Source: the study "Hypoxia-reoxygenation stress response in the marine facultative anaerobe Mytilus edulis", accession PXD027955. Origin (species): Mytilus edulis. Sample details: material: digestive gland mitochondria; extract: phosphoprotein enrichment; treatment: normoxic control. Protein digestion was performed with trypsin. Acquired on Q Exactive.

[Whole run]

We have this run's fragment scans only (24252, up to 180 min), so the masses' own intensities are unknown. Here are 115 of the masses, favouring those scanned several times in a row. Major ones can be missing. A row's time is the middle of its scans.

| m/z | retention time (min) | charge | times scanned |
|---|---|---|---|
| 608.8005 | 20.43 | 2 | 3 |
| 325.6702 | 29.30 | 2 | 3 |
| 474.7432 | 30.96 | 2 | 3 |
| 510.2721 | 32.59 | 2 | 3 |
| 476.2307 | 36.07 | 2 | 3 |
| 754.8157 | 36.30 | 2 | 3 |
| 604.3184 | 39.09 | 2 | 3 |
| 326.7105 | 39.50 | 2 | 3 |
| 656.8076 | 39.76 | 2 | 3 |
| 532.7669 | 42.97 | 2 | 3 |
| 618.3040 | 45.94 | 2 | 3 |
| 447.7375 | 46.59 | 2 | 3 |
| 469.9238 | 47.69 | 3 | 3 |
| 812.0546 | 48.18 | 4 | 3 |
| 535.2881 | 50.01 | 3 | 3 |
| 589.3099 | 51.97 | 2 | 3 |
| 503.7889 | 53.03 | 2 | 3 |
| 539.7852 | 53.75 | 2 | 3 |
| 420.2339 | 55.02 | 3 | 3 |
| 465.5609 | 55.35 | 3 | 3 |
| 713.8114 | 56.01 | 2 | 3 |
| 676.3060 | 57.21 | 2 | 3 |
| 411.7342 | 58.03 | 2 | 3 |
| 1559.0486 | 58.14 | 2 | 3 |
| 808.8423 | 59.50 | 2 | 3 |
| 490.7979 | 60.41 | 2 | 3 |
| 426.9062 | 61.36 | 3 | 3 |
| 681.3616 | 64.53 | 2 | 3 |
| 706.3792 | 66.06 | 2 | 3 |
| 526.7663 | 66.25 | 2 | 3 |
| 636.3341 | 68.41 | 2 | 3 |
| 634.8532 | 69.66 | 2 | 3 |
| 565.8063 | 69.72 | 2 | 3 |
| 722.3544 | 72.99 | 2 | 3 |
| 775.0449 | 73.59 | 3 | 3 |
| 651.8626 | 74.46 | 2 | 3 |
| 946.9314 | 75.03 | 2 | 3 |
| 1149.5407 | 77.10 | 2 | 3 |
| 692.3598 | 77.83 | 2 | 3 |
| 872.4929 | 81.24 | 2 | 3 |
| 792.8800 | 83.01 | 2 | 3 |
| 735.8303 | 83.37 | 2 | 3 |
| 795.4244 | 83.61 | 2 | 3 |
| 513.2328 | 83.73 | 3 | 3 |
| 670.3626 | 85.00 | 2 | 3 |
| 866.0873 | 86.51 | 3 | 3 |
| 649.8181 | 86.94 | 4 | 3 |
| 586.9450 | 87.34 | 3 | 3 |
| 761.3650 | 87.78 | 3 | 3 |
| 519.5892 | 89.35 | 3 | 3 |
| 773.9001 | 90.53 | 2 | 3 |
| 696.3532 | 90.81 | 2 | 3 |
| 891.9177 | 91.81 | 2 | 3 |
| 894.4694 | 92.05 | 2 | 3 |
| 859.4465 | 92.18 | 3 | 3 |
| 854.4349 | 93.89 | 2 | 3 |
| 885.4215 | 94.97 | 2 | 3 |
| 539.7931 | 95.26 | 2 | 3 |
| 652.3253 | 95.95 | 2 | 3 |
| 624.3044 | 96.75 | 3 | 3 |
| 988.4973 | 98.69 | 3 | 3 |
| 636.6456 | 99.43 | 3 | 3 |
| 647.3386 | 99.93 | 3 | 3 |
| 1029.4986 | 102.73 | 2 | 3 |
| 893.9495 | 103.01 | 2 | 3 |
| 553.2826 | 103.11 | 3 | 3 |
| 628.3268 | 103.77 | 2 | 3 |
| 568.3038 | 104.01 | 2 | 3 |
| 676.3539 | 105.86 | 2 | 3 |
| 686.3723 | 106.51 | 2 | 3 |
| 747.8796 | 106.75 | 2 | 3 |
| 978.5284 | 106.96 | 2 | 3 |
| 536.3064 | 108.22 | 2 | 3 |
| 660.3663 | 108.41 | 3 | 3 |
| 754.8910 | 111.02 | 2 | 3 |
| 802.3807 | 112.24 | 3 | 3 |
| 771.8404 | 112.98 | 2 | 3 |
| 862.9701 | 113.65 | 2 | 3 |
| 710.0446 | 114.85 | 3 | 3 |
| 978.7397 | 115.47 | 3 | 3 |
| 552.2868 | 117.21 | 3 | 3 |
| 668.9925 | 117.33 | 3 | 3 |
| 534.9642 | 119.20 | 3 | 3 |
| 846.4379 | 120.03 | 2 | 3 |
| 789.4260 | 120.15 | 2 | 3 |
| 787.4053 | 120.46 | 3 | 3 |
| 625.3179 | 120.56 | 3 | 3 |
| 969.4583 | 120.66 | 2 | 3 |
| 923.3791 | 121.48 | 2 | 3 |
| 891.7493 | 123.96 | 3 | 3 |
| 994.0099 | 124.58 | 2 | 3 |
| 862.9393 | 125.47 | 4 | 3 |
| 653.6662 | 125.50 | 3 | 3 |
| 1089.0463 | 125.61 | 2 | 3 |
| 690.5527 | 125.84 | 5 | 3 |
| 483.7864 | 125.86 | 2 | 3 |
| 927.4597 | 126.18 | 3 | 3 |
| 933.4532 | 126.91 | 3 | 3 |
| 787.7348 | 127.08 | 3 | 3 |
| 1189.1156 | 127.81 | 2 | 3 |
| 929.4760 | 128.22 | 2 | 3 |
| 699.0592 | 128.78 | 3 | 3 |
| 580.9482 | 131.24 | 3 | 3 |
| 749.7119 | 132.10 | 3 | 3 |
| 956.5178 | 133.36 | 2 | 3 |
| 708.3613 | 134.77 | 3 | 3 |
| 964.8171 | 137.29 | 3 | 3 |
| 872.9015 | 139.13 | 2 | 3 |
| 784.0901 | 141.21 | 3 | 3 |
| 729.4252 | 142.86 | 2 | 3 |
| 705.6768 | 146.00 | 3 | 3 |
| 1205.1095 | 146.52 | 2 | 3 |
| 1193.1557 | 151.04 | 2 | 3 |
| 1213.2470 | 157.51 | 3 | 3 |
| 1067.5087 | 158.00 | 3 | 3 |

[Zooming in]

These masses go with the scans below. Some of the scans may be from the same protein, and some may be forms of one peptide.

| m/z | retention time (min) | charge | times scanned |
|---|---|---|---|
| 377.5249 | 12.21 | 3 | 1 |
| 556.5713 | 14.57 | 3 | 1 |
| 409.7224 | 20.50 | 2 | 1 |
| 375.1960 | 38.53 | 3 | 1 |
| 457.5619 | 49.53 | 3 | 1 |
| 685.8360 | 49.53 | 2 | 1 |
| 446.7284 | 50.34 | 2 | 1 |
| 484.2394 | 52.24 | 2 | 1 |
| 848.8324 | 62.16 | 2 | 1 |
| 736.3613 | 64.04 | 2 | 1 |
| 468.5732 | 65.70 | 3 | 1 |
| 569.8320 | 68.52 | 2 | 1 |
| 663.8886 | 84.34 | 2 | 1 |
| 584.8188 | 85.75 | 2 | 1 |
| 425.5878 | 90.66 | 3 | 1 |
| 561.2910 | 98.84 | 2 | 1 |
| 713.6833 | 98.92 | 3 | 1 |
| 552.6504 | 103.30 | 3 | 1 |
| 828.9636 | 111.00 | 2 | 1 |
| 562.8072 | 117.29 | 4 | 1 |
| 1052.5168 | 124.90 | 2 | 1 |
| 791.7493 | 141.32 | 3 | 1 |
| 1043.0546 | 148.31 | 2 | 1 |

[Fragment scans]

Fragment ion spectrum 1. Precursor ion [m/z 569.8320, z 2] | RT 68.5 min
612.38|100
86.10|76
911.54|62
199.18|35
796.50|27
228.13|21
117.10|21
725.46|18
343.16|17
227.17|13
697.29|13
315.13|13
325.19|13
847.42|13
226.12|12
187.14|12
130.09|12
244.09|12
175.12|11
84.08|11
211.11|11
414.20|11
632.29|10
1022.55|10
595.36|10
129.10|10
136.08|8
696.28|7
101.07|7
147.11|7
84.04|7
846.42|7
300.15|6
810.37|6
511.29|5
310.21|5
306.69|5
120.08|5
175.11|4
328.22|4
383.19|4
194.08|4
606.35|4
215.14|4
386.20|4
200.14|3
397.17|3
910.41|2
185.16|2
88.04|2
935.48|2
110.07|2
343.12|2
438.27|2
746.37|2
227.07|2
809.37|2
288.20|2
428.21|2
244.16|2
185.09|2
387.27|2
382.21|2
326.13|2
ID: VQDAIPQVIR (0.99)
Protein: cysteine desulfurase (MEDL_41806, A0A8S3T4Y5)
Peak labels: 612.38 -> y5, 86.10 -> L/I immonium, 796.50 -> y7, 228.13 -> b2, 725.46 -> y6, 343.16 -> b3, 315.13 -> int(QDA), 325.19 -> int(PQV), 226.12 -> int(PQ), 244.09 -> int(QD), 175.12 -> y1, 211.11 -> b2-NH3, 414.20 -> b4, 1022.55 -> y9-NH3, 595.36 -> y5-NH3, 101.07 -> Q immonium, 84.04 -> Q-NH3 immonium, 300.15 -> int(DAI), 511.29 -> y9-H2O²⁺, 306.69 -> y5²⁺, 386.20 -> a4, 200.14 -> a2, 397.17 -> b4-NH3, 88.04 -> D immonium, 438.27 -> int(IPQV), 288.20 -> y2, 428.21 -> int(QDAI), 387.27 -> y3, 326.13 -> b3-NH3

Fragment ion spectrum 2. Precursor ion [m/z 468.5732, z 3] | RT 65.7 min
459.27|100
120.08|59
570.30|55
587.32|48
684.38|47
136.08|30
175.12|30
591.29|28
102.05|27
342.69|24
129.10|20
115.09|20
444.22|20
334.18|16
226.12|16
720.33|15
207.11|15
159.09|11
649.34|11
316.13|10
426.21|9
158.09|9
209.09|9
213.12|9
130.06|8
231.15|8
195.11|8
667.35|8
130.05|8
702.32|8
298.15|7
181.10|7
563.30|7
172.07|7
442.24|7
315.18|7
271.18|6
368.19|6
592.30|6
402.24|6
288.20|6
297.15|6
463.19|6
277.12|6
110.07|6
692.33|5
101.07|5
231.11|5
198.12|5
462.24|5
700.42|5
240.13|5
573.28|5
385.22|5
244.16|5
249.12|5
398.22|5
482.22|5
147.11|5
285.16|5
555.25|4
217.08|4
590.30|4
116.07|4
ID: KWEFEPQGNIR (0.99)
Protein: H(+)-transporting two-sector ATPase (MEDL_28798, A0A8S3S9G9)
Peak labels: 459.27 -> y4, 120.08 -> F immonium, 570.30 -> y5-NH3, 587.32 -> y5, 684.38 -> y6, 175.12 -> y1, 591.29 -> b4, 102.05 -> E immonium, 342.69 -> y6²⁺, 444.22 -> b3, 334.18 -> y6-NH3²⁺, 226.12 -> int(PQ), 720.33 -> b5, 159.09 -> W immonium, 316.13 -> int(WE), 426.21 -> b3-H2O, 158.09 -> b2²⁺, 667.35 -> y6-NH3, 702.32 -> b5-H2O, 298.15 -> b2-NH3, 563.30 -> a4, 172.07 -> int(GN), 442.24 -> y4-NH3, 271.18 -> y2-NH3, 402.24 -> y3, 288.20 -> y2, 277.12 -> int(EF), 692.33 -> a5, 101.07 -> Q immonium, 198.12 -> int(PQ-CO), 573.28 -> b4-H2O, 385.22 -> y3-NH3, 249.12 -> int(EF-CO), 285.16 -> int(GNI)

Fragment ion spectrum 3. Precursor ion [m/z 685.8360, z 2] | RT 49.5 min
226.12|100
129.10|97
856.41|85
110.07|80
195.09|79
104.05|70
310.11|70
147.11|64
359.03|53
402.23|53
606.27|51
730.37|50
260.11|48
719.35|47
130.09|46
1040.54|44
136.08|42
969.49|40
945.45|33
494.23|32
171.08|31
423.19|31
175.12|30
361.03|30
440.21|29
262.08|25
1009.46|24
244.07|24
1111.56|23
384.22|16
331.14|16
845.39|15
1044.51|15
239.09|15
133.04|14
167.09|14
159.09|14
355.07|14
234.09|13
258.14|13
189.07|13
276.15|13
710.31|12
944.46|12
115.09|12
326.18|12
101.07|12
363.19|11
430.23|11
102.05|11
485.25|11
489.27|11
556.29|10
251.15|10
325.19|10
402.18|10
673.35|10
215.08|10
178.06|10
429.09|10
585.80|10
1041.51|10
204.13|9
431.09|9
ID: AGMAALHLNESEK (0.90)
Protein: long-chain-fatty-acid--CoA ligase (MEDL_19201, A0A8S3R9D1)
Peak labels: 129.10 -> y1-H2O, 856.41 -> y7, 110.07 -> H immonium, 104.05 -> M immonium, 147.11 -> y1, 606.27 -> y5, 260.11 -> b3, 719.35 -> y6, 130.09 -> y1-NH3, 1040.54 -> y9, 969.49 -> y8, 1111.56 -> y10, 331.14 -> b4, 258.14 -> y2-H2O, 276.15 -> y2, 101.07 -> a2, 363.19 -> y3, 102.05 -> E immonium, 485.25 -> y8²⁺, 556.29 -> y10²⁺, 402.18 -> b5

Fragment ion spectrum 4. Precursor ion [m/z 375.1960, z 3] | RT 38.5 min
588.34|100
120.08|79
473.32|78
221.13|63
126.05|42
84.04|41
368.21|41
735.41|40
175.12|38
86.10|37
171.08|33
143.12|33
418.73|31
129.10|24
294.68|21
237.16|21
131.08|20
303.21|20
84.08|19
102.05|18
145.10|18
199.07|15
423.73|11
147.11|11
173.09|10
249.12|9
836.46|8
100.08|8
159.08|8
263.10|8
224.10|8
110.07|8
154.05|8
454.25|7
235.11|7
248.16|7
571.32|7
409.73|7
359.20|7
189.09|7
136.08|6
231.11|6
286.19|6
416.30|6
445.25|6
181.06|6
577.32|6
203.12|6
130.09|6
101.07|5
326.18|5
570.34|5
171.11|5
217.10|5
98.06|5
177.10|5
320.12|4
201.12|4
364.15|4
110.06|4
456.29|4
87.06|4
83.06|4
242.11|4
ID: ESATFDGIKR (0.99)
Protein: PXMP2 (MEDL_40082, A0A8S3SZI8)
Peak labels: 588.34 -> y5, 120.08 -> F immonium, 473.32 -> y4, 221.13 -> int(TF-CO), 84.04 -> E-H2O immonium, 368.21 -> y6²⁺, 735.41 -> y6, 175.12 -> y1, 86.10 -> L/I immonium, 143.12 -> int(GI-CO), 418.73 -> y7²⁺, 294.68 -> y5²⁺, 237.16 -> y4²⁺, 131.08 -> int(SA-CO), 303.21 -> y2, 84.08 -> K-NH3 immonium, 102.05 -> a1, 145.10 -> int(AT-CO), 199.07 -> b2-H2O, 173.09 -> int(AT), 249.12 -> int(TF), 836.46 -> y7, 159.08 -> int(SA), 263.10 -> int(FD), 454.25 -> y8²⁺, 235.11 -> int(FD-CO), 571.32 -> y5-NH3, 409.73 -> y7-H2O²⁺, 359.20 -> y6-H2O²⁺, 189.09 -> a2, 231.11 -> int(TF-H2O), 286.19 -> y2-NH3, 416.30 -> y3, 445.25 -> y8-H2O²⁺, 570.34 -> y5-H2O, 171.11 -> int(GI), 320.12 -> int(FDG), 364.15 -> int(TFD), 456.29 -> y4-NH3

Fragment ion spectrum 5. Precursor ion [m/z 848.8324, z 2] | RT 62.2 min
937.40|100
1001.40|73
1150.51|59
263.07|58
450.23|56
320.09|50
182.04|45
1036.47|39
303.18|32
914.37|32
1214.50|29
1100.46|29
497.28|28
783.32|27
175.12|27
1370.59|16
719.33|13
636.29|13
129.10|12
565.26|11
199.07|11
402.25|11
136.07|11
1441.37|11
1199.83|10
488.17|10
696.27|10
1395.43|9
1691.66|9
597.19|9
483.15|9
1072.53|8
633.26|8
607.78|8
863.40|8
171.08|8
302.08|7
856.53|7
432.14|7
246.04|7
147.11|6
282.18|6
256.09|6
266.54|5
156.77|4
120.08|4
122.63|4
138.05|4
ID: DM(ox)GYNVSMM(ox)ADSTSR (0.98)
Protein: H(+)-transporting two-sector ATPase (MEDL_28798, A0A8S3S9G9)
Peak labels: 937.40 -> y9-CH4SO, 1001.40 -> y9, 1150.51 -> y11-CH4SO, 263.07 -> b2, 450.23 -> y4, 320.09 -> b3, 1036.47 -> y10-CH4SO, 914.37 -> y8, 1214.50 -> y11, 1100.46 -> y10, 783.32 -> y7, 175.12 -> y1, 1370.59 -> y13-CH4SO, 719.33 -> y7-CH4SO, 636.29 -> y6, 565.26 -> y5, 199.07 -> b2-CH4SO, 136.07 -> Y immonium, 696.27 -> b6, 597.19 -> b5, 483.15 -> b4, 302.08 -> b3-H2O, 256.09 -> b3-CH4SO

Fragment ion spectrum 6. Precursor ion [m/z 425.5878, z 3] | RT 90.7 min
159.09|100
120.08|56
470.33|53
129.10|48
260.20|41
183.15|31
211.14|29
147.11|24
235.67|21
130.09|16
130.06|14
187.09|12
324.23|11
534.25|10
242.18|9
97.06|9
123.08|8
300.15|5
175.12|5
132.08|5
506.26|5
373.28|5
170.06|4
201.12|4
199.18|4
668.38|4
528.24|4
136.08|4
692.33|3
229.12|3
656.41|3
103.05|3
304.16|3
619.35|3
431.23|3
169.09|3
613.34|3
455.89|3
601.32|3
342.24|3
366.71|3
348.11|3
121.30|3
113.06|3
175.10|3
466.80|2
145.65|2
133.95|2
ID: IKETFWPILK (0.99)
Protein: PXMP2 (MEDL_40082, A0A8S3SZI8)
Peak labels: 159.09 -> W immonium, 120.08 -> F immonium, 470.33 -> y4, 129.10 -> y1-H2O, 260.20 -> y2, 183.15 -> int(PI-CO), 211.14 -> int(PI), 147.11 -> y1, 235.67 -> y4²⁺, 130.09 -> y1-NH3, 324.23 -> int(PIL), 242.18 -> b2, 506.26 -> int(KETF), 373.28 -> y3, 656.41 -> y5, 619.35 -> b5

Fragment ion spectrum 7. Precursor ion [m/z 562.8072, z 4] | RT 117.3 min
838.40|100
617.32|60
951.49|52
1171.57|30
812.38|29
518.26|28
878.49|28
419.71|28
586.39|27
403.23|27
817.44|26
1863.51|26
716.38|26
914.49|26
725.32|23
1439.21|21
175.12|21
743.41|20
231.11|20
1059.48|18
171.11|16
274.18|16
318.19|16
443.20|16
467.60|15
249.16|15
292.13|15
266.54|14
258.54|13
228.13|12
ID: IGSHITGGDIYGVVYENILVK isolated at M+1 (0.90)
Protein: H(+)-transporting two-sector ATPase (MEDL_28798, A0A8S3S9G9)
Peak labels: 838.40 -> b9, 951.49 -> b10, 1171.57 -> b12, 878.49 -> y7, 419.71 -> b9²⁺, 586.39 -> y5, 171.11 -> b2

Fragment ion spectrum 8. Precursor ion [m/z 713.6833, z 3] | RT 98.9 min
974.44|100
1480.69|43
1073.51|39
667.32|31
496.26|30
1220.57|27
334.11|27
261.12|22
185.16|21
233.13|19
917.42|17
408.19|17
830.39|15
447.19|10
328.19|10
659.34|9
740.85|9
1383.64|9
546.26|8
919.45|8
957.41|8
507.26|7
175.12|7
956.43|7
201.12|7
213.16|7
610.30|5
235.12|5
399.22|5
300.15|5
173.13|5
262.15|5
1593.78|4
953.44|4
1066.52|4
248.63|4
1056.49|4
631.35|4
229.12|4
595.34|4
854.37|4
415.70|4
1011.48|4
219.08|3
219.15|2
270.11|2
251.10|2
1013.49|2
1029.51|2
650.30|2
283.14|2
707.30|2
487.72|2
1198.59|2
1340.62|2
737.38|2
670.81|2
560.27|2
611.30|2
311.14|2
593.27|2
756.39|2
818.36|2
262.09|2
ID: VLDAM(ox)LPYFVGSYGNPHSR (0.99)
Protein: cysteine desulfurase (MEDL_41806, A0A8S3T4Y5)
Peak labels: 974.44 -> y9, 1480.69 -> y13, 1073.51 -> y10, 667.32 -> y6, 496.26 -> y4, 1220.57 -> y11, 334.11 -> int(DAM(ox)), 261.12 -> int(PY), 185.16 -> a2, 233.13 -> int(PY-CO), 917.42 -> y8, 408.19 -> int(PYF), 830.39 -> y7, 447.19 -> int(LDAM(ox)), 328.19 -> b3, 659.34 -> b6, 740.85 -> y13²⁺, 1383.64 -> y12, 546.26 -> b5, 919.45 -> b8, 957.41 -> y9-NH3, 507.26 -> int(PYFV), 175.12 -> y1, 956.43 -> y9-H2O, 201.12 -> int(LD-CO), 213.16 -> b2, 610.30 -> y5, 235.12 -> int(PH), 300.15 -> int(LDA), 262.15 -> y2, 1593.78 -> y14, 1066.52 -> b9, 248.63 -> y4²⁺, 1056.49 -> y10-NH3, 631.35 -> a6, 229.12 -> int(LD), 415.70 -> y7²⁺, 1011.48 -> y18-H2O²⁺, 219.08 -> int(AM(ox)), 251.10 -> int(SY), 650.30 -> y6-NH3, 283.14 -> int(YF-CO), 487.72 -> y9²⁺, 311.14 -> int(YF), 593.27 -> y5-NH3, 756.39 -> b7

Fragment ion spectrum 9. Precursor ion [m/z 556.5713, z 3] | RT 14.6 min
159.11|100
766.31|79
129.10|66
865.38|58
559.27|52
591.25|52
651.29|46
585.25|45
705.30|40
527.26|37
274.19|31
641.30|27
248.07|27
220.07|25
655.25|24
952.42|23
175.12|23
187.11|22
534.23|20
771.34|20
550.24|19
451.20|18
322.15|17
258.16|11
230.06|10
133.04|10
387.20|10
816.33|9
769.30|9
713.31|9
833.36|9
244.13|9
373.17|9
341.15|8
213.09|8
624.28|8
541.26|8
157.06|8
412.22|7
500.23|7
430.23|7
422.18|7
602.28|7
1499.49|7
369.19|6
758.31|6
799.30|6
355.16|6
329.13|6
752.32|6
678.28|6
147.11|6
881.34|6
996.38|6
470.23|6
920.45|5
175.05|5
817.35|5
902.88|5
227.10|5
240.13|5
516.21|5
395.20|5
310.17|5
ID: SVKDEPDQNGM(ox)EM(ox)R (0.99)
Protein: Chromo domain-containing protein (MEDL_28068, A0A8S3S538)
Peak labels: 159.11 -> a2, 559.27 -> b5, 705.30 -> y6-CH4SO, 655.25 -> y5, 175.12 -> y1, 187.11 -> b2, 534.23 -> y4-CH4SO, 451.20 -> y3, 322.15 -> y2, 258.16 -> y2-CH4SO, 387.20 -> y3-CH4SO, 769.30 -> y6, 833.36 -> y7-CH4SO, 373.17 -> int(KDE), 341.15 -> int(PDQ), 541.26 -> b5-H2O, 412.22 -> b4-H2O, 430.23 -> b4, 355.16 -> int(KDE-H2O)

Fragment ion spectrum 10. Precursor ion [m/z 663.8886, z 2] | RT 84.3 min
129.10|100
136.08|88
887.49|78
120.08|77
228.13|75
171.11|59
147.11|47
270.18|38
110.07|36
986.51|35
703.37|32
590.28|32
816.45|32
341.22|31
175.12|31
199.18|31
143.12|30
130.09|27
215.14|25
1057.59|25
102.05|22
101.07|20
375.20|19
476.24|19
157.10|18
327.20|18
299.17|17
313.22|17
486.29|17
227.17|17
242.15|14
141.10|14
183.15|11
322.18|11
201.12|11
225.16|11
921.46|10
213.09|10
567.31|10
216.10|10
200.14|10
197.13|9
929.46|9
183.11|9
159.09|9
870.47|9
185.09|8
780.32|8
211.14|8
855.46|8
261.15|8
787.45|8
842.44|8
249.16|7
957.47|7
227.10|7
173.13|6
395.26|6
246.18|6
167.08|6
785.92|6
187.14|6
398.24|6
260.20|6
ID: IGVAVALLNTNNK (0.99)
Protein: long-chain-fatty-acid--CoA ligase (MEDL_19201, A0A8S3R9D1)
Peak labels: 129.10 -> y1-H2O, 887.49 -> y8, 228.13 -> int(GVA), 171.11 -> b2, 147.11 -> y1, 270.18 -> b3, 703.37 -> y6, 590.28 -> y5, 816.45 -> y7, 341.22 -> b4, 143.12 -> a2, 130.09 -> y1-NH3, 1057.59 -> y10, 375.20 -> y3, 476.24 -> y4, 327.20 -> int(GVAV), 313.22 -> a4, 242.15 -> int(AVA), 870.47 -> y8-NH3, 261.15 -> y2

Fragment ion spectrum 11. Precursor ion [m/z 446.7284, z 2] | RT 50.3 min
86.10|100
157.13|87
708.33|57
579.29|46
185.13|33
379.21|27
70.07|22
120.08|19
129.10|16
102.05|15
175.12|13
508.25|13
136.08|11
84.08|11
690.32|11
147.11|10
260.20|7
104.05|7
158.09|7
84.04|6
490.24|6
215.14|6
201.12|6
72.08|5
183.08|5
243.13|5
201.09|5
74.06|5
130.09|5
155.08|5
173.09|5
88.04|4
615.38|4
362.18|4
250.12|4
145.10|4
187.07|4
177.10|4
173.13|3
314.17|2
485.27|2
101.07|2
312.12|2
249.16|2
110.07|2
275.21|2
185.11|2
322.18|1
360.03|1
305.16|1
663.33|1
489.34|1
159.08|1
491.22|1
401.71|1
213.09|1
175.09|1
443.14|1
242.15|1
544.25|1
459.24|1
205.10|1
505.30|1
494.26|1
ID: ALEAEGFR (0.99)
Protein: cysteine desulfurase (MEDL_41806, A0A8S3T4Y5)
Peak labels: 86.10 -> L/I immonium, 157.13 -> a2, 708.33 -> y6, 579.29 -> y5, 185.13 -> b2, 379.21 -> y3, 120.08 -> F immonium, 102.05 -> E immonium, 175.12 -> y1, 508.25 -> y4, 690.32 -> y6-H2O, 158.09 -> y1-NH3, 84.04 -> E-H2O immonium, 490.24 -> y4-H2O, 215.14 -> int(LE-CO), 183.08 -> int(EA-H2O), 243.13 -> int(LE), 201.09 -> int(EA), 173.09 -> int(EA-CO), 362.18 -> y3-NH3, 187.07 -> int(EG), 177.10 -> int(GF-CO), 314.17 -> b3, 322.18 -> y2, 305.16 -> y2-NH3, 159.08 -> int(EG-CO), 491.22 -> y4-NH3, 205.10 -> int(GF)

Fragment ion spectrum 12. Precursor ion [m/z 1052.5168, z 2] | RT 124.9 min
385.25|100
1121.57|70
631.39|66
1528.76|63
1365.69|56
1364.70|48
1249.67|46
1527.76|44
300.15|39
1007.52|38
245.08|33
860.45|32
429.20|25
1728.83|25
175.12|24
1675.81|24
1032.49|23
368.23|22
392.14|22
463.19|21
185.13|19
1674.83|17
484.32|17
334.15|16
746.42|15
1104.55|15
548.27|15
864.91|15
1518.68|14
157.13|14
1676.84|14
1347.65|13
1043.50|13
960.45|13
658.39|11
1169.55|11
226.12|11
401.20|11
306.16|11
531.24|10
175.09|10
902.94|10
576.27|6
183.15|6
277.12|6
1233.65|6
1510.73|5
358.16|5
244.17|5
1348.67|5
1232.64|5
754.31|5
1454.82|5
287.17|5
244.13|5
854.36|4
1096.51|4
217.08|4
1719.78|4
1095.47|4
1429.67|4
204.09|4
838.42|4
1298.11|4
ID: ALDEFYDKNFNDFVPLR isolated at M+1 (0.99)
Protein: H(+)-transporting two-sector ATPase (MEDL_28798, A0A8S3S9G9)
Peak labels: 385.25 -> y3, 1121.57 -> y9, 631.39 -> y5, 1528.76 -> y12 M+1, 1365.69 -> y11 M+1, 1364.70 -> y11, 1249.67 -> y10, 1527.76 -> y12, 300.15 -> b3, 1007.52 -> y8, 245.08 -> int(DE), 860.45 -> y7, 429.20 -> b4, 175.12 -> y1, 368.23 -> y3-NH3, 392.14 -> int(DEF), 185.13 -> b2, 1674.83 -> y13, 484.32 -> y4, 746.42 -> y6, 1104.55 -> y9-NH3, 548.27 -> a5, 157.13 -> a2, 1347.65 -> y11-NH3, 1043.50 -> parent-NH3²⁺, 401.20 -> a4, 576.27 -> b5, 277.12 -> int(EF), 1233.65 -> y10-NH3 M+1, 1510.73 -> y12-NH3, 358.16 -> int(LDE), 1232.64 -> y10-NH3, 244.13 -> int(DK), 854.36 -> b7, 1096.51 -> b9, 217.08 -> int(DE-CO)

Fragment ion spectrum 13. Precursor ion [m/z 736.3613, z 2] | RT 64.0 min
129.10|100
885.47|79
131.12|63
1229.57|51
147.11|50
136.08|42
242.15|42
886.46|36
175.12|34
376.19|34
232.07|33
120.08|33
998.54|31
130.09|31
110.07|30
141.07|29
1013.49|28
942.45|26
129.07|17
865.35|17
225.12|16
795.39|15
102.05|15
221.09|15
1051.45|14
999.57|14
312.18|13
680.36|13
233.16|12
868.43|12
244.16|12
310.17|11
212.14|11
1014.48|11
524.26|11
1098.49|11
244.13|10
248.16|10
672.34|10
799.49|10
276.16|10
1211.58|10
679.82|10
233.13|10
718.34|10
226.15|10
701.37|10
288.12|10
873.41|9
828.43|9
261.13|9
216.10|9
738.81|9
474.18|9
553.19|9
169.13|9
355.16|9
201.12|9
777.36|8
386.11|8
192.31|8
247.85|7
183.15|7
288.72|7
ID: LQSEAFDKFEEK isolated at M+1 (0.99)
Protein: sphinganine-1-phosphate aldolase (MEDL_47335, A0A8S3TMJ5)
Peak labels: 129.10 -> y1-H2O, 1229.57 -> y10, 147.11 -> y1, 242.15 -> b2, 120.08 -> F immonium, 130.09 -> y1-NH3, 1013.49 -> y8, 942.45 -> y7, 225.12 -> b2-NH3, 795.39 -> y6, 102.05 -> E immonium, 680.36 -> y5, 276.16 -> y2, 288.12 -> int(SEA)

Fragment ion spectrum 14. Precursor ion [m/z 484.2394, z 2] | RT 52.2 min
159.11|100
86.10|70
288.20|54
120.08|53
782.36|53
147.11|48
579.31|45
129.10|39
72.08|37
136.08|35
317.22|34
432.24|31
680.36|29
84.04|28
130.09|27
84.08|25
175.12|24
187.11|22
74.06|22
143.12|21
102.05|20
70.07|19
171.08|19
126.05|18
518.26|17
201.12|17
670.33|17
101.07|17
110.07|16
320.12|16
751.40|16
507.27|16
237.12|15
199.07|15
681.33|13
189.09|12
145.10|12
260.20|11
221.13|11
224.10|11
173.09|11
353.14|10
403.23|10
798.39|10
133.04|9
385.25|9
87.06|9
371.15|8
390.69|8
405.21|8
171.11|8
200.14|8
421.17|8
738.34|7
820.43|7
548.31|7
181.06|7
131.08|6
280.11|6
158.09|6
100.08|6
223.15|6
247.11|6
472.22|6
Against scan 4, the neutral mass is about 156.10 Da lighter. Shifted by that mass: that scan's y2 to 147.11 (y1 here), y3 to 260.20 (y2 here), y4 to 317.22 (y3 here), y5 to 432.24 (y4 here), y6 to 579.31 (y5 here).
ID: ESATFDGIK (0.99)
Protein: PXMP2 (MEDL_40082, A0A8S3SZI8)
Peak labels: 86.10 -> L/I immonium, 120.08 -> F immonium, 147.11 -> y1, 579.31 -> y5, 129.10 -> y1-H2O, 317.22 -> y3, 432.24 -> y4, 680.36 -> y6, 84.04 -> E-H2O immonium, 130.09 -> y1-NH3, 84.08 -> K-NH3 immonium, 74.06 -> T immonium, 102.05 -> a1, 320.12 -> int(FDG), 751.40 -> y7, 199.07 -> b2-H2O, 189.09 -> a2, 260.20 -> y2, 371.15 -> b4-H2O, 421.17 -> int(TFDG)

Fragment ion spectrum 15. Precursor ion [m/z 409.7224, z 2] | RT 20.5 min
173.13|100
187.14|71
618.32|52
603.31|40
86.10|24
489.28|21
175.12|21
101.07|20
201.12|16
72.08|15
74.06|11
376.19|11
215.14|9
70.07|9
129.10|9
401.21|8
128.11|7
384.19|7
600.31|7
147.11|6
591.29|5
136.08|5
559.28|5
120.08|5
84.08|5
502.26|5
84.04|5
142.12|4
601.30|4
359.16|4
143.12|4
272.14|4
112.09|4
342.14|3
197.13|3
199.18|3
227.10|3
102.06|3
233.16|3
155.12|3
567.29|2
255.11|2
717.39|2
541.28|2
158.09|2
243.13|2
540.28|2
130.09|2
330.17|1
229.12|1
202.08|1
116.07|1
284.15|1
ID: TVELSNR (0.99)
Protein: cysteine desulfurase (MEDL_41806, A0A8S3T4Y5)
Peak labels: 173.13 -> a2, 618.32 -> y5, 86.10 -> L/I immonium, 489.28 -> y4, 175.12 -> y1, 201.12 -> b2, 72.08 -> V immonium, 74.06 -> a1, 376.19 -> y3, 215.14 -> int(EL-CO), 600.31 -> y5-H2O, 84.04 -> E-H2O immonium, 601.30 -> y5-NH3, 359.16 -> y3-NH3, 272.14 -> y2-NH3, 112.09 -> R-NH3 immonium, 102.06 -> E immonium, 717.39 -> y6, 158.09 -> y1-NH3, 243.13 -> int(EL), 330.17 -> b3, 229.12 -> int(VE), 202.08 -> int(SN)

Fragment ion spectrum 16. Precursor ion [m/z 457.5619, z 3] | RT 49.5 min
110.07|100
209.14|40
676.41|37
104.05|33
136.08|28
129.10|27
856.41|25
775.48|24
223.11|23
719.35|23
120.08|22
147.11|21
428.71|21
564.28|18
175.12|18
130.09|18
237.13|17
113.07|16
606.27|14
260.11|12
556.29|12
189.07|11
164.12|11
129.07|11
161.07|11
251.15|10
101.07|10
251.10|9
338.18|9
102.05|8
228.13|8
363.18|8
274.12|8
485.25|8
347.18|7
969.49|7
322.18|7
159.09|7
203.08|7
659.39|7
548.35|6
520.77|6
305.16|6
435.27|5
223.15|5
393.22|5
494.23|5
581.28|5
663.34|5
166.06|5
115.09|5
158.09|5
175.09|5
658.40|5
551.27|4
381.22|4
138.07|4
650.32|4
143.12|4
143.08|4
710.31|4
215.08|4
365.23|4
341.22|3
Same neutral mass as scan 3, at another charge and at about the same time. Shared peaks include scan 3's y1, y3, y5, y6, y7, y8, y8²⁺ and y10²⁺.
ID: AGMAALHLNESEK (0.99)
Protein: long-chain-fatty-acid--CoA ligase (MEDL_19201, A0A8S3R9D1)
Peak labels: 110.07 -> H immonium, 104.05 -> M immonium, 129.10 -> y1-H2O, 856.41 -> y7, 719.35 -> y6, 147.11 -> y1, 428.71 -> y7²⁺, 130.09 -> y1-NH3, 606.27 -> y5, 260.11 -> b3, 556.29 -> y10²⁺, 189.07 -> int(GM), 129.07 -> b2, 161.07 -> int(GM-CO), 251.15 -> int(LH), 101.07 -> a2, 102.05 -> E immonium, 228.13 -> int(LN), 363.18 -> y3, 274.12 -> int(MAA), 485.25 -> y8²⁺, 969.49 -> y8, 322.18 -> int(ALH), 203.08 -> int(MA), 520.77 -> y9²⁺, 435.27 -> int(ALHL), 223.15 -> int(LH-CO), 393.22 -> int(AALH), 494.23 -> int(HLNE), 115.09 -> int(AA-CO), 175.09 -> int(MA-CO), 650.32 -> y12²⁺, 143.08 -> int(AA)

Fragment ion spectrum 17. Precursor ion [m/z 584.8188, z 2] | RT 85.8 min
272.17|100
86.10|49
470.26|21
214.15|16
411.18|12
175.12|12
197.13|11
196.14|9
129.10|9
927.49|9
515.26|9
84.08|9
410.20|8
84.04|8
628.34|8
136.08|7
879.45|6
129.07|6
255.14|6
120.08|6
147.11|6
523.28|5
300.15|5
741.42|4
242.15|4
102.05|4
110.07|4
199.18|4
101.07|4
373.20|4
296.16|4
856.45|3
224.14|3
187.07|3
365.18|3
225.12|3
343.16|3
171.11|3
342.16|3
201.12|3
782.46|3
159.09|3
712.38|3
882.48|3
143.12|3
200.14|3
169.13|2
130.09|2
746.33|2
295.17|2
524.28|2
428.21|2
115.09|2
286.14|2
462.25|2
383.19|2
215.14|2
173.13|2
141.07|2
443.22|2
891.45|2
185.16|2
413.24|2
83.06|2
ID: QIADLIGADPR (0.99)
Protein: cysteine desulfurase (MEDL_41806, A0A8S3T4Y5)
Peak labels: 272.17 -> y2, 86.10 -> L/I immonium, 214.15 -> a2, 411.18 -> b4-NH3, 175.12 -> y1, 927.49 -> y9, 515.26 -> y5, 410.20 -> b4-H2O, 84.04 -> Q-NH3 immonium, 628.34 -> y6, 879.45 -> b9-H2O, 129.07 -> int(GA), 255.14 -> y2-NH3, 523.28 -> b5-H2O, 300.15 -> int(IAD), 741.42 -> y7, 242.15 -> b2, 101.07 -> a1, 296.16 -> b3-NH3, 856.45 -> y8, 224.14 -> b2-H2O, 187.07 -> int(AD), 225.12 -> b2-NH3, 171.11 -> int(IG), 143.12 -> int(IG-CO), 295.17 -> b3-H2O, 428.21 -> b4, 413.24 -> int(IADL)

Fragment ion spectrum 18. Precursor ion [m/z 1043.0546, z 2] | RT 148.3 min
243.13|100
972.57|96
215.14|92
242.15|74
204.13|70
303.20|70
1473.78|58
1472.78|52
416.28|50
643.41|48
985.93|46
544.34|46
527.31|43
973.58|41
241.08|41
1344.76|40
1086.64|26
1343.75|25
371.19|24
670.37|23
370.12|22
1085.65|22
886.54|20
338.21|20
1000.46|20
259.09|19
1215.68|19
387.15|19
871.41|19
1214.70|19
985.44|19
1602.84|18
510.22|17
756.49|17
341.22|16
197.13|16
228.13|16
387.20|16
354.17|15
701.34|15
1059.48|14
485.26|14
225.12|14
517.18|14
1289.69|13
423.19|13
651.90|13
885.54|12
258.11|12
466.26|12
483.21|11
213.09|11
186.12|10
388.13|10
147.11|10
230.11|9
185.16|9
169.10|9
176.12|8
ID: EILQEEEELSEIVQLVGK (0.99)
Protein: H(+)-transporting two-sector ATPase (MEDL_28798, A0A8S3S9G9)
Peak labels: 243.13 -> b2, 972.57 -> y9, 215.14 -> a2, 242.15 -> int(LQ), 204.13 -> y2, 303.20 -> y3, 1473.78 -> y13 M+1, 1472.78 -> y13, 416.28 -> y4, 643.41 -> y6, 544.34 -> y5, 527.31 -> y5-NH3, 241.08 -> int(EE-H2O), 1344.76 -> y12 M+1, 1343.75 -> y12, 371.19 -> int(LQE), 1085.65 -> y10, 338.21 -> b3-H2O, 1000.46 -> b8, 259.09 -> int(EE), 387.15 -> int(QEE), 871.41 -> b7, 1214.70 -> y11, 756.49 -> y7, 341.22 -> int(IVQ), 228.13 -> int(VQ), 225.12 -> b2-H2O, 517.18 -> int(EEEE), 885.54 -> y8, 258.11 -> int(QE), 466.26 -> b4-H2O, 186.12 -> y2-H2O, 147.11 -> y1, 230.11 -> int(QE-CO)

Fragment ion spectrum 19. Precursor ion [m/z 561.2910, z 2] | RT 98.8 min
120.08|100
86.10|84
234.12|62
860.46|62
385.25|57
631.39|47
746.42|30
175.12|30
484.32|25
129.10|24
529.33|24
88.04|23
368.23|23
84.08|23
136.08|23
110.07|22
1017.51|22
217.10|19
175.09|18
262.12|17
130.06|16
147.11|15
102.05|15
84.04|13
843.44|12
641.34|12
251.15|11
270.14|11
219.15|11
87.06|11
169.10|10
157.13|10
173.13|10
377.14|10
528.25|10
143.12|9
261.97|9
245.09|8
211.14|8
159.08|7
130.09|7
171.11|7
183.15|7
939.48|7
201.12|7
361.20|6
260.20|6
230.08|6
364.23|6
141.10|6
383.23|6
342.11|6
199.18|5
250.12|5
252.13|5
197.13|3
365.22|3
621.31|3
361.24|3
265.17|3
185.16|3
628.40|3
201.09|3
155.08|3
ID: NFNDFVPLR (0.99)
Protein: H(+)-transporting two-sector ATPase (MEDL_28798, A0A8S3S9G9)
Peak labels: 120.08 -> F immonium, 86.10 -> L/I immonium, 234.12 -> a2, 860.46 -> y7, 385.25 -> y3, 631.39 -> y5, 746.42 -> y6, 175.12 -> y1, 484.32 -> y4, 88.04 -> D immonium, 368.23 -> y3-NH3, 262.12 -> b2, 843.44 -> y7-NH3, 87.06 -> a1, 377.14 -> int(FND), 245.09 -> b2-NH3, 211.14 -> int(PL), 183.15 -> int(PL-CO), 230.08 -> int(ND), 197.13 -> int(VP)

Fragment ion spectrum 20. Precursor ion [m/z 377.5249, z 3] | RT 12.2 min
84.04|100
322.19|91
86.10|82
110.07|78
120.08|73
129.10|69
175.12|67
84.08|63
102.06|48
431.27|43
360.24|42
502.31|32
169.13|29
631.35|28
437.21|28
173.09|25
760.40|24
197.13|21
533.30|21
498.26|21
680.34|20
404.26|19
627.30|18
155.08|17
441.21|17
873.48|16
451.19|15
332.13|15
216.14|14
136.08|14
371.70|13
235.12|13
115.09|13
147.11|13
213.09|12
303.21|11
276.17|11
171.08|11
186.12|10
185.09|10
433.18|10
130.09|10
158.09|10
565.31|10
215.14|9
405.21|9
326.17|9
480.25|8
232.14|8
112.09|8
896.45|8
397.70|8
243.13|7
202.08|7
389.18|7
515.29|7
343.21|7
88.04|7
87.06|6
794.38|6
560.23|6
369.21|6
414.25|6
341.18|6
ID: HPDTFETRK (0.99)
Protein: cysteine desulfurase (MEDL_41806, A0A8S3T4Y5)
Peak labels: 84.04 -> E-H2O immonium, 110.07 -> H immonium, 120.08 -> F immonium, 129.10 -> y1-H2O, 84.08 -> K-NH3 immonium, 102.06 -> E immonium, 533.30 -> y4, 404.26 -> y3, 451.19 -> b4, 332.13 -> b3-H2O, 235.12 -> b2, 147.11 -> y1, 303.21 -> y2, 433.18 -> b4-H2O, 130.09 -> y1-NH3, 112.09 -> R-NH3 immonium, 896.45 -> y7, 515.29 -> y4-H2O, 88.04 -> D immonium

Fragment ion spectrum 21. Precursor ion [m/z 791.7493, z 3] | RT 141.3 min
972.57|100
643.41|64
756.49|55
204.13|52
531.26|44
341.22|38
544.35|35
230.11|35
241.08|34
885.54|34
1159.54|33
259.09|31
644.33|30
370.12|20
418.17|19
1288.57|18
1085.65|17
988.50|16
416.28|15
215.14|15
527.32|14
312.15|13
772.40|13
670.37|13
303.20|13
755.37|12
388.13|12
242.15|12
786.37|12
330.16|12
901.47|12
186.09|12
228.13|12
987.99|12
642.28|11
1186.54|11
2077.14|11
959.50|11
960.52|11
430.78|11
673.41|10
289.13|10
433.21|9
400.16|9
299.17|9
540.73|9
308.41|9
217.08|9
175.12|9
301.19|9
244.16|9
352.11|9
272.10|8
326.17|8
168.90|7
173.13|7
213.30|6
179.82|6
Against scan 18, the neutral mass is about 288.13 Da heavier. The peaks in common include scan 18's y3, y4, y5, y6, y7, y8, y9 and y10. Moved by the same mass: scan 18's b2 to 531.26 (b4 here), b7 to 1159.54 (b9 here), b8 to 1288.57 (b10 here).
ID: C(cam)KEILQEEEELSEIVQLVGK (0.99)
Protein: H(+)-transporting two-sector ATPase (MEDL_28798, A0A8S3S9G9)
Peak labels: 972.57 -> y9, 643.41 -> y6, 756.49 -> y7, 204.13 -> y2, 531.26 -> b4, 341.22 -> int(IVQ), 544.35 -> y5, 241.08 -> int(EE-H2O), 885.54 -> y8, 1159.54 -> b9, 259.09 -> int(EE), 644.33 -> b5, 370.12 -> int(EEE-H2O), 418.17 -> b3, 1288.57 -> b10, 1085.65 -> y10, 416.28 -> y4, 527.32 -> y5-NH3, 312.15 -> int(ELS-H2O), 772.40 -> b6, 303.20 -> y3, 755.37 -> b6-NH3, 388.13 -> int(EEE), 242.15 -> int(LQ), 330.16 -> int(ELS), 228.13 -> int(VQ), 289.13 -> b2, 400.16 -> b3-H2O, 217.08 -> int(SE), 272.10 -> b2-NH3

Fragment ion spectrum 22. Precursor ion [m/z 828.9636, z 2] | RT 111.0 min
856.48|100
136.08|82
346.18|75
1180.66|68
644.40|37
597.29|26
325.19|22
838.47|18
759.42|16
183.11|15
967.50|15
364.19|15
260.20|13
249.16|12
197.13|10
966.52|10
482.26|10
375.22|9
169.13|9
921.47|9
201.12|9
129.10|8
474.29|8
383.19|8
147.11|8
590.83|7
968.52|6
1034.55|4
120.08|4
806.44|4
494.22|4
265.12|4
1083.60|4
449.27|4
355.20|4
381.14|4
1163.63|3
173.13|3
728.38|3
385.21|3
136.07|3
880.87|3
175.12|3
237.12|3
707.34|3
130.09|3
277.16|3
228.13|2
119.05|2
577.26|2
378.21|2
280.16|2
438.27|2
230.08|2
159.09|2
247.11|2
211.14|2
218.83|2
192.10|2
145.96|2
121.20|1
ID: VTYLPVQPN(deam)GIVDLK (0.99)
Protein: cysteine desulfurase (MEDL_41806, A0A8S3T4Y5)
Peak labels: 856.48 -> y8, 136.08 -> Y immonium, 346.18 -> b3-H2O, 1180.66 -> y11, 644.40 -> y6, 597.29 -> int(PN(deam)GIVD), 325.19 -> int(PVQ), 838.47 -> y8-H2O, 759.42 -> y7, 183.11 -> b2-H2O, 967.50 -> y9-NH3, 364.19 -> b3, 260.20 -> y2, 249.16 -> int(YL-CO), 197.13 -> int(PV), 966.52 -> y9-H2O, 482.26 -> int(PN(deam)GIV), 375.22 -> y3, 169.13 -> int(PV-CO), 201.12 -> b2, 129.10 -> y1-H2O, 474.29 -> y4, 383.19 -> int(PN(deam)GI), 147.11 -> y1, 590.83 -> y11²⁺, 265.12 -> int(TY), 1083.60 -> y10, 1163.63 -> y11-NH3, 173.13 -> a2, 385.21 -> int(N(deam)GIV), 237.12 -> int(TY-CO), 130.09 -> y1-NH3, 277.16 -> int(YL), 228.13 -> int(VQ), 247.11 -> int(TY-H2O), 211.14 -> int(LP)

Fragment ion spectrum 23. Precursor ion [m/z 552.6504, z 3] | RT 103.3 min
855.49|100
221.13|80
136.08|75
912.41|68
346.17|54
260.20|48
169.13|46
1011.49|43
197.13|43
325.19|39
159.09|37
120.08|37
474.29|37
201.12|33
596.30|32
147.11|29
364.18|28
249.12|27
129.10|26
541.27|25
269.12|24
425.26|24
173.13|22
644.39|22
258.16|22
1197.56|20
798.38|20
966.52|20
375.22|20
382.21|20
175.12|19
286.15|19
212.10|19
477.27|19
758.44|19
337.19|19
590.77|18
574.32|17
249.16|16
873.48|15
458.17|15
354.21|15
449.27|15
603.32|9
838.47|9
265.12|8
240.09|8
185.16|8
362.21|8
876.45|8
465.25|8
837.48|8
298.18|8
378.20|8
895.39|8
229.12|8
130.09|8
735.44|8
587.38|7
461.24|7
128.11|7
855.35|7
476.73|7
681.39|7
Relative to scan 22, the neutral mass is about 0.98 Da lighter. Recurring here: that scan's b2, b3, y1, y2, y3, y4 and y6. Shifted by that mass: scan 22's y7 to 758.44, y8 to 855.49.
ID: VTYLPVQPNGIVDLK (0.99)
Protein: cysteine desulfurase (MEDL_41806, A0A8S3T4Y5)
Peak labels: 855.49 -> y8, 136.08 -> Y immonium, 346.17 -> b3-H2O, 260.20 -> y2, 325.19 -> int(PVQ), 474.29 -> y4, 201.12 -> b2, 596.30 -> int(PNGIVD), 147.11 -> y1, 364.18 -> b3, 129.10 -> y1-H2O, 269.12 -> int(PNG), 173.13 -> a2, 644.39 -> y6, 966.52 -> y9-NH3, 375.22 -> y3, 382.21 -> int(PNGI), 477.27 -> b4, 758.44 -> y7, 574.32 -> b5, 449.27 -> a4, 838.47 -> y8-NH3, 837.48 -> y8-H2O, 378.20 -> int(TYL), 130.09 -> y1-NH3, 587.38 -> y5
Probably mixed in: TFLVWVNEEDHLR [z=3] - 175.12 -> y1, 249.12 -> b2, 362.21 -> b3, 425.26 -> y3, 798.38 -> y6, 912.41 -> y7, 1011.49 -> y8, 1197.56 -> y9

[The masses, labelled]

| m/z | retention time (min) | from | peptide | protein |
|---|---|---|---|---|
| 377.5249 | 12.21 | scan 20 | HPDTFETRK | cysteine desulfurase (A0A8S3T4Y5) |
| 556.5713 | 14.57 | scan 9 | SVKDEPDQNGM(ox)EM(ox)R | Chromo domain-containing protein (A0A8S3S538) |
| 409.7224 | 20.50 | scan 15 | TVELSNR | cysteine desulfurase (A0A8S3T4Y5) |
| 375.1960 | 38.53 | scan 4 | ESATFDGIKR | PXMP2 (A0A8S3SZI8) |
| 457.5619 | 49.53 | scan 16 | AGMAALHLNESEK | long-chain-fatty-acid--CoA ligase (A0A8S3R9D1) |
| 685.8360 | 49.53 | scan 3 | AGMAALHLNESEK | long-chain-fatty-acid--CoA ligase (A0A8S3R9D1) |
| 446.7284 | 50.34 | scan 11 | ALEAEGFR | cysteine desulfurase (A0A8S3T4Y5) |
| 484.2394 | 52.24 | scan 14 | ESATFDGIK | PXMP2 (A0A8S3SZI8) |
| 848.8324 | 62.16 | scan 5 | DM(ox)GYNVSMM(ox)ADSTSR | H(+)-transporting two-sector ATPase (A0A8S3S9G9) |
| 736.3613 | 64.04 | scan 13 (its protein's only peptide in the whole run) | LQSEAFDKFEEK isolated at M+1 | sphinganine-1-phosphate aldolase (A0A8S3TMJ5) (rests on one peptide) |
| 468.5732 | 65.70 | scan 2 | KWEFEPQGNIR | H(+)-transporting two-sector ATPase (A0A8S3S9G9) |
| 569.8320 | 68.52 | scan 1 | VQDAIPQVIR | cysteine desulfurase (A0A8S3T4Y5) |
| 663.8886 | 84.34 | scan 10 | IGVAVALLNTNNK | long-chain-fatty-acid--CoA ligase (A0A8S3R9D1) |
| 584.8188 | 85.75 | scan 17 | QIADLIGADPR | cysteine desulfurase (A0A8S3T4Y5) |
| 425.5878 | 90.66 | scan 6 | IKETFWPILK | PXMP2 (A0A8S3SZI8) |
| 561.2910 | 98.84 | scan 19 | NFNDFVPLR | H(+)-transporting two-sector ATPase (A0A8S3S9G9) |
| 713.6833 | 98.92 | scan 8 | VLDAM(ox)LPYFVGSYGNPHSR | cysteine desulfurase (A0A8S3T4Y5) |
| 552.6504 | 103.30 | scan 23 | VTYLPVQPNGIVDLK | cysteine desulfurase (A0A8S3T4Y5) |
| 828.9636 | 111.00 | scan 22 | VTYLPVQPN(deam)GIVDLK | cysteine desulfurase (A0A8S3T4Y5) |
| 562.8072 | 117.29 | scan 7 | IGSHITGGDIYGVVYENILVK isolated at M+1 | H(+)-transporting two-sector ATPase (A0A8S3S9G9) |
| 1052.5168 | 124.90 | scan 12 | ALDEFYDKNFNDFVPLR isolated at M+1 | H(+)-transporting two-sector ATPase (A0A8S3S9G9) |
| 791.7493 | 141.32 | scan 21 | C(cam)KEILQEEEELSEIVQLVGK | H(+)-transporting two-sector ATPase (A0A8S3S9G9) |
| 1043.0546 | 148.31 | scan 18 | EILQEEEELSEIVQLVGK | H(+)-transporting two-sector ATPase (A0A8S3S9G9) |

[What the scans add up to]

- Scans 1, 8, 11, 15, 17, 20, 22 and 23: 7 peptides of cysteine desulfurase (MEDL_41806, A0A8S3T4Y5). These scans cover residues 43-51, 75-93, 111-121, 167-189, 324-330 and 335-344 of its 439 residues.
- Scans 2, 5, 7, 12, 18, 19 and 21: 7 peptides of H(+)-transporting two-sector ATPase (MEDL_28798, A0A8S3S9G9). These scans cover residues 138-169, 277-291, 398-414 and 417-436 of its 466 residues.
- Scans 3, 10 and 16: 2 peptides of long-chain-fatty-acid--CoA ligase (MEDL_19201, A0A8S3R9D1). These scans cover residues 129-141 and 513-525 of its 610 residues.
- Scans 4, 6 and 14: 3 peptides of PXMP2 (MEDL_40082, A0A8S3SZI8). These scans cover residues 81-90 and 125-134 of its 180 residues.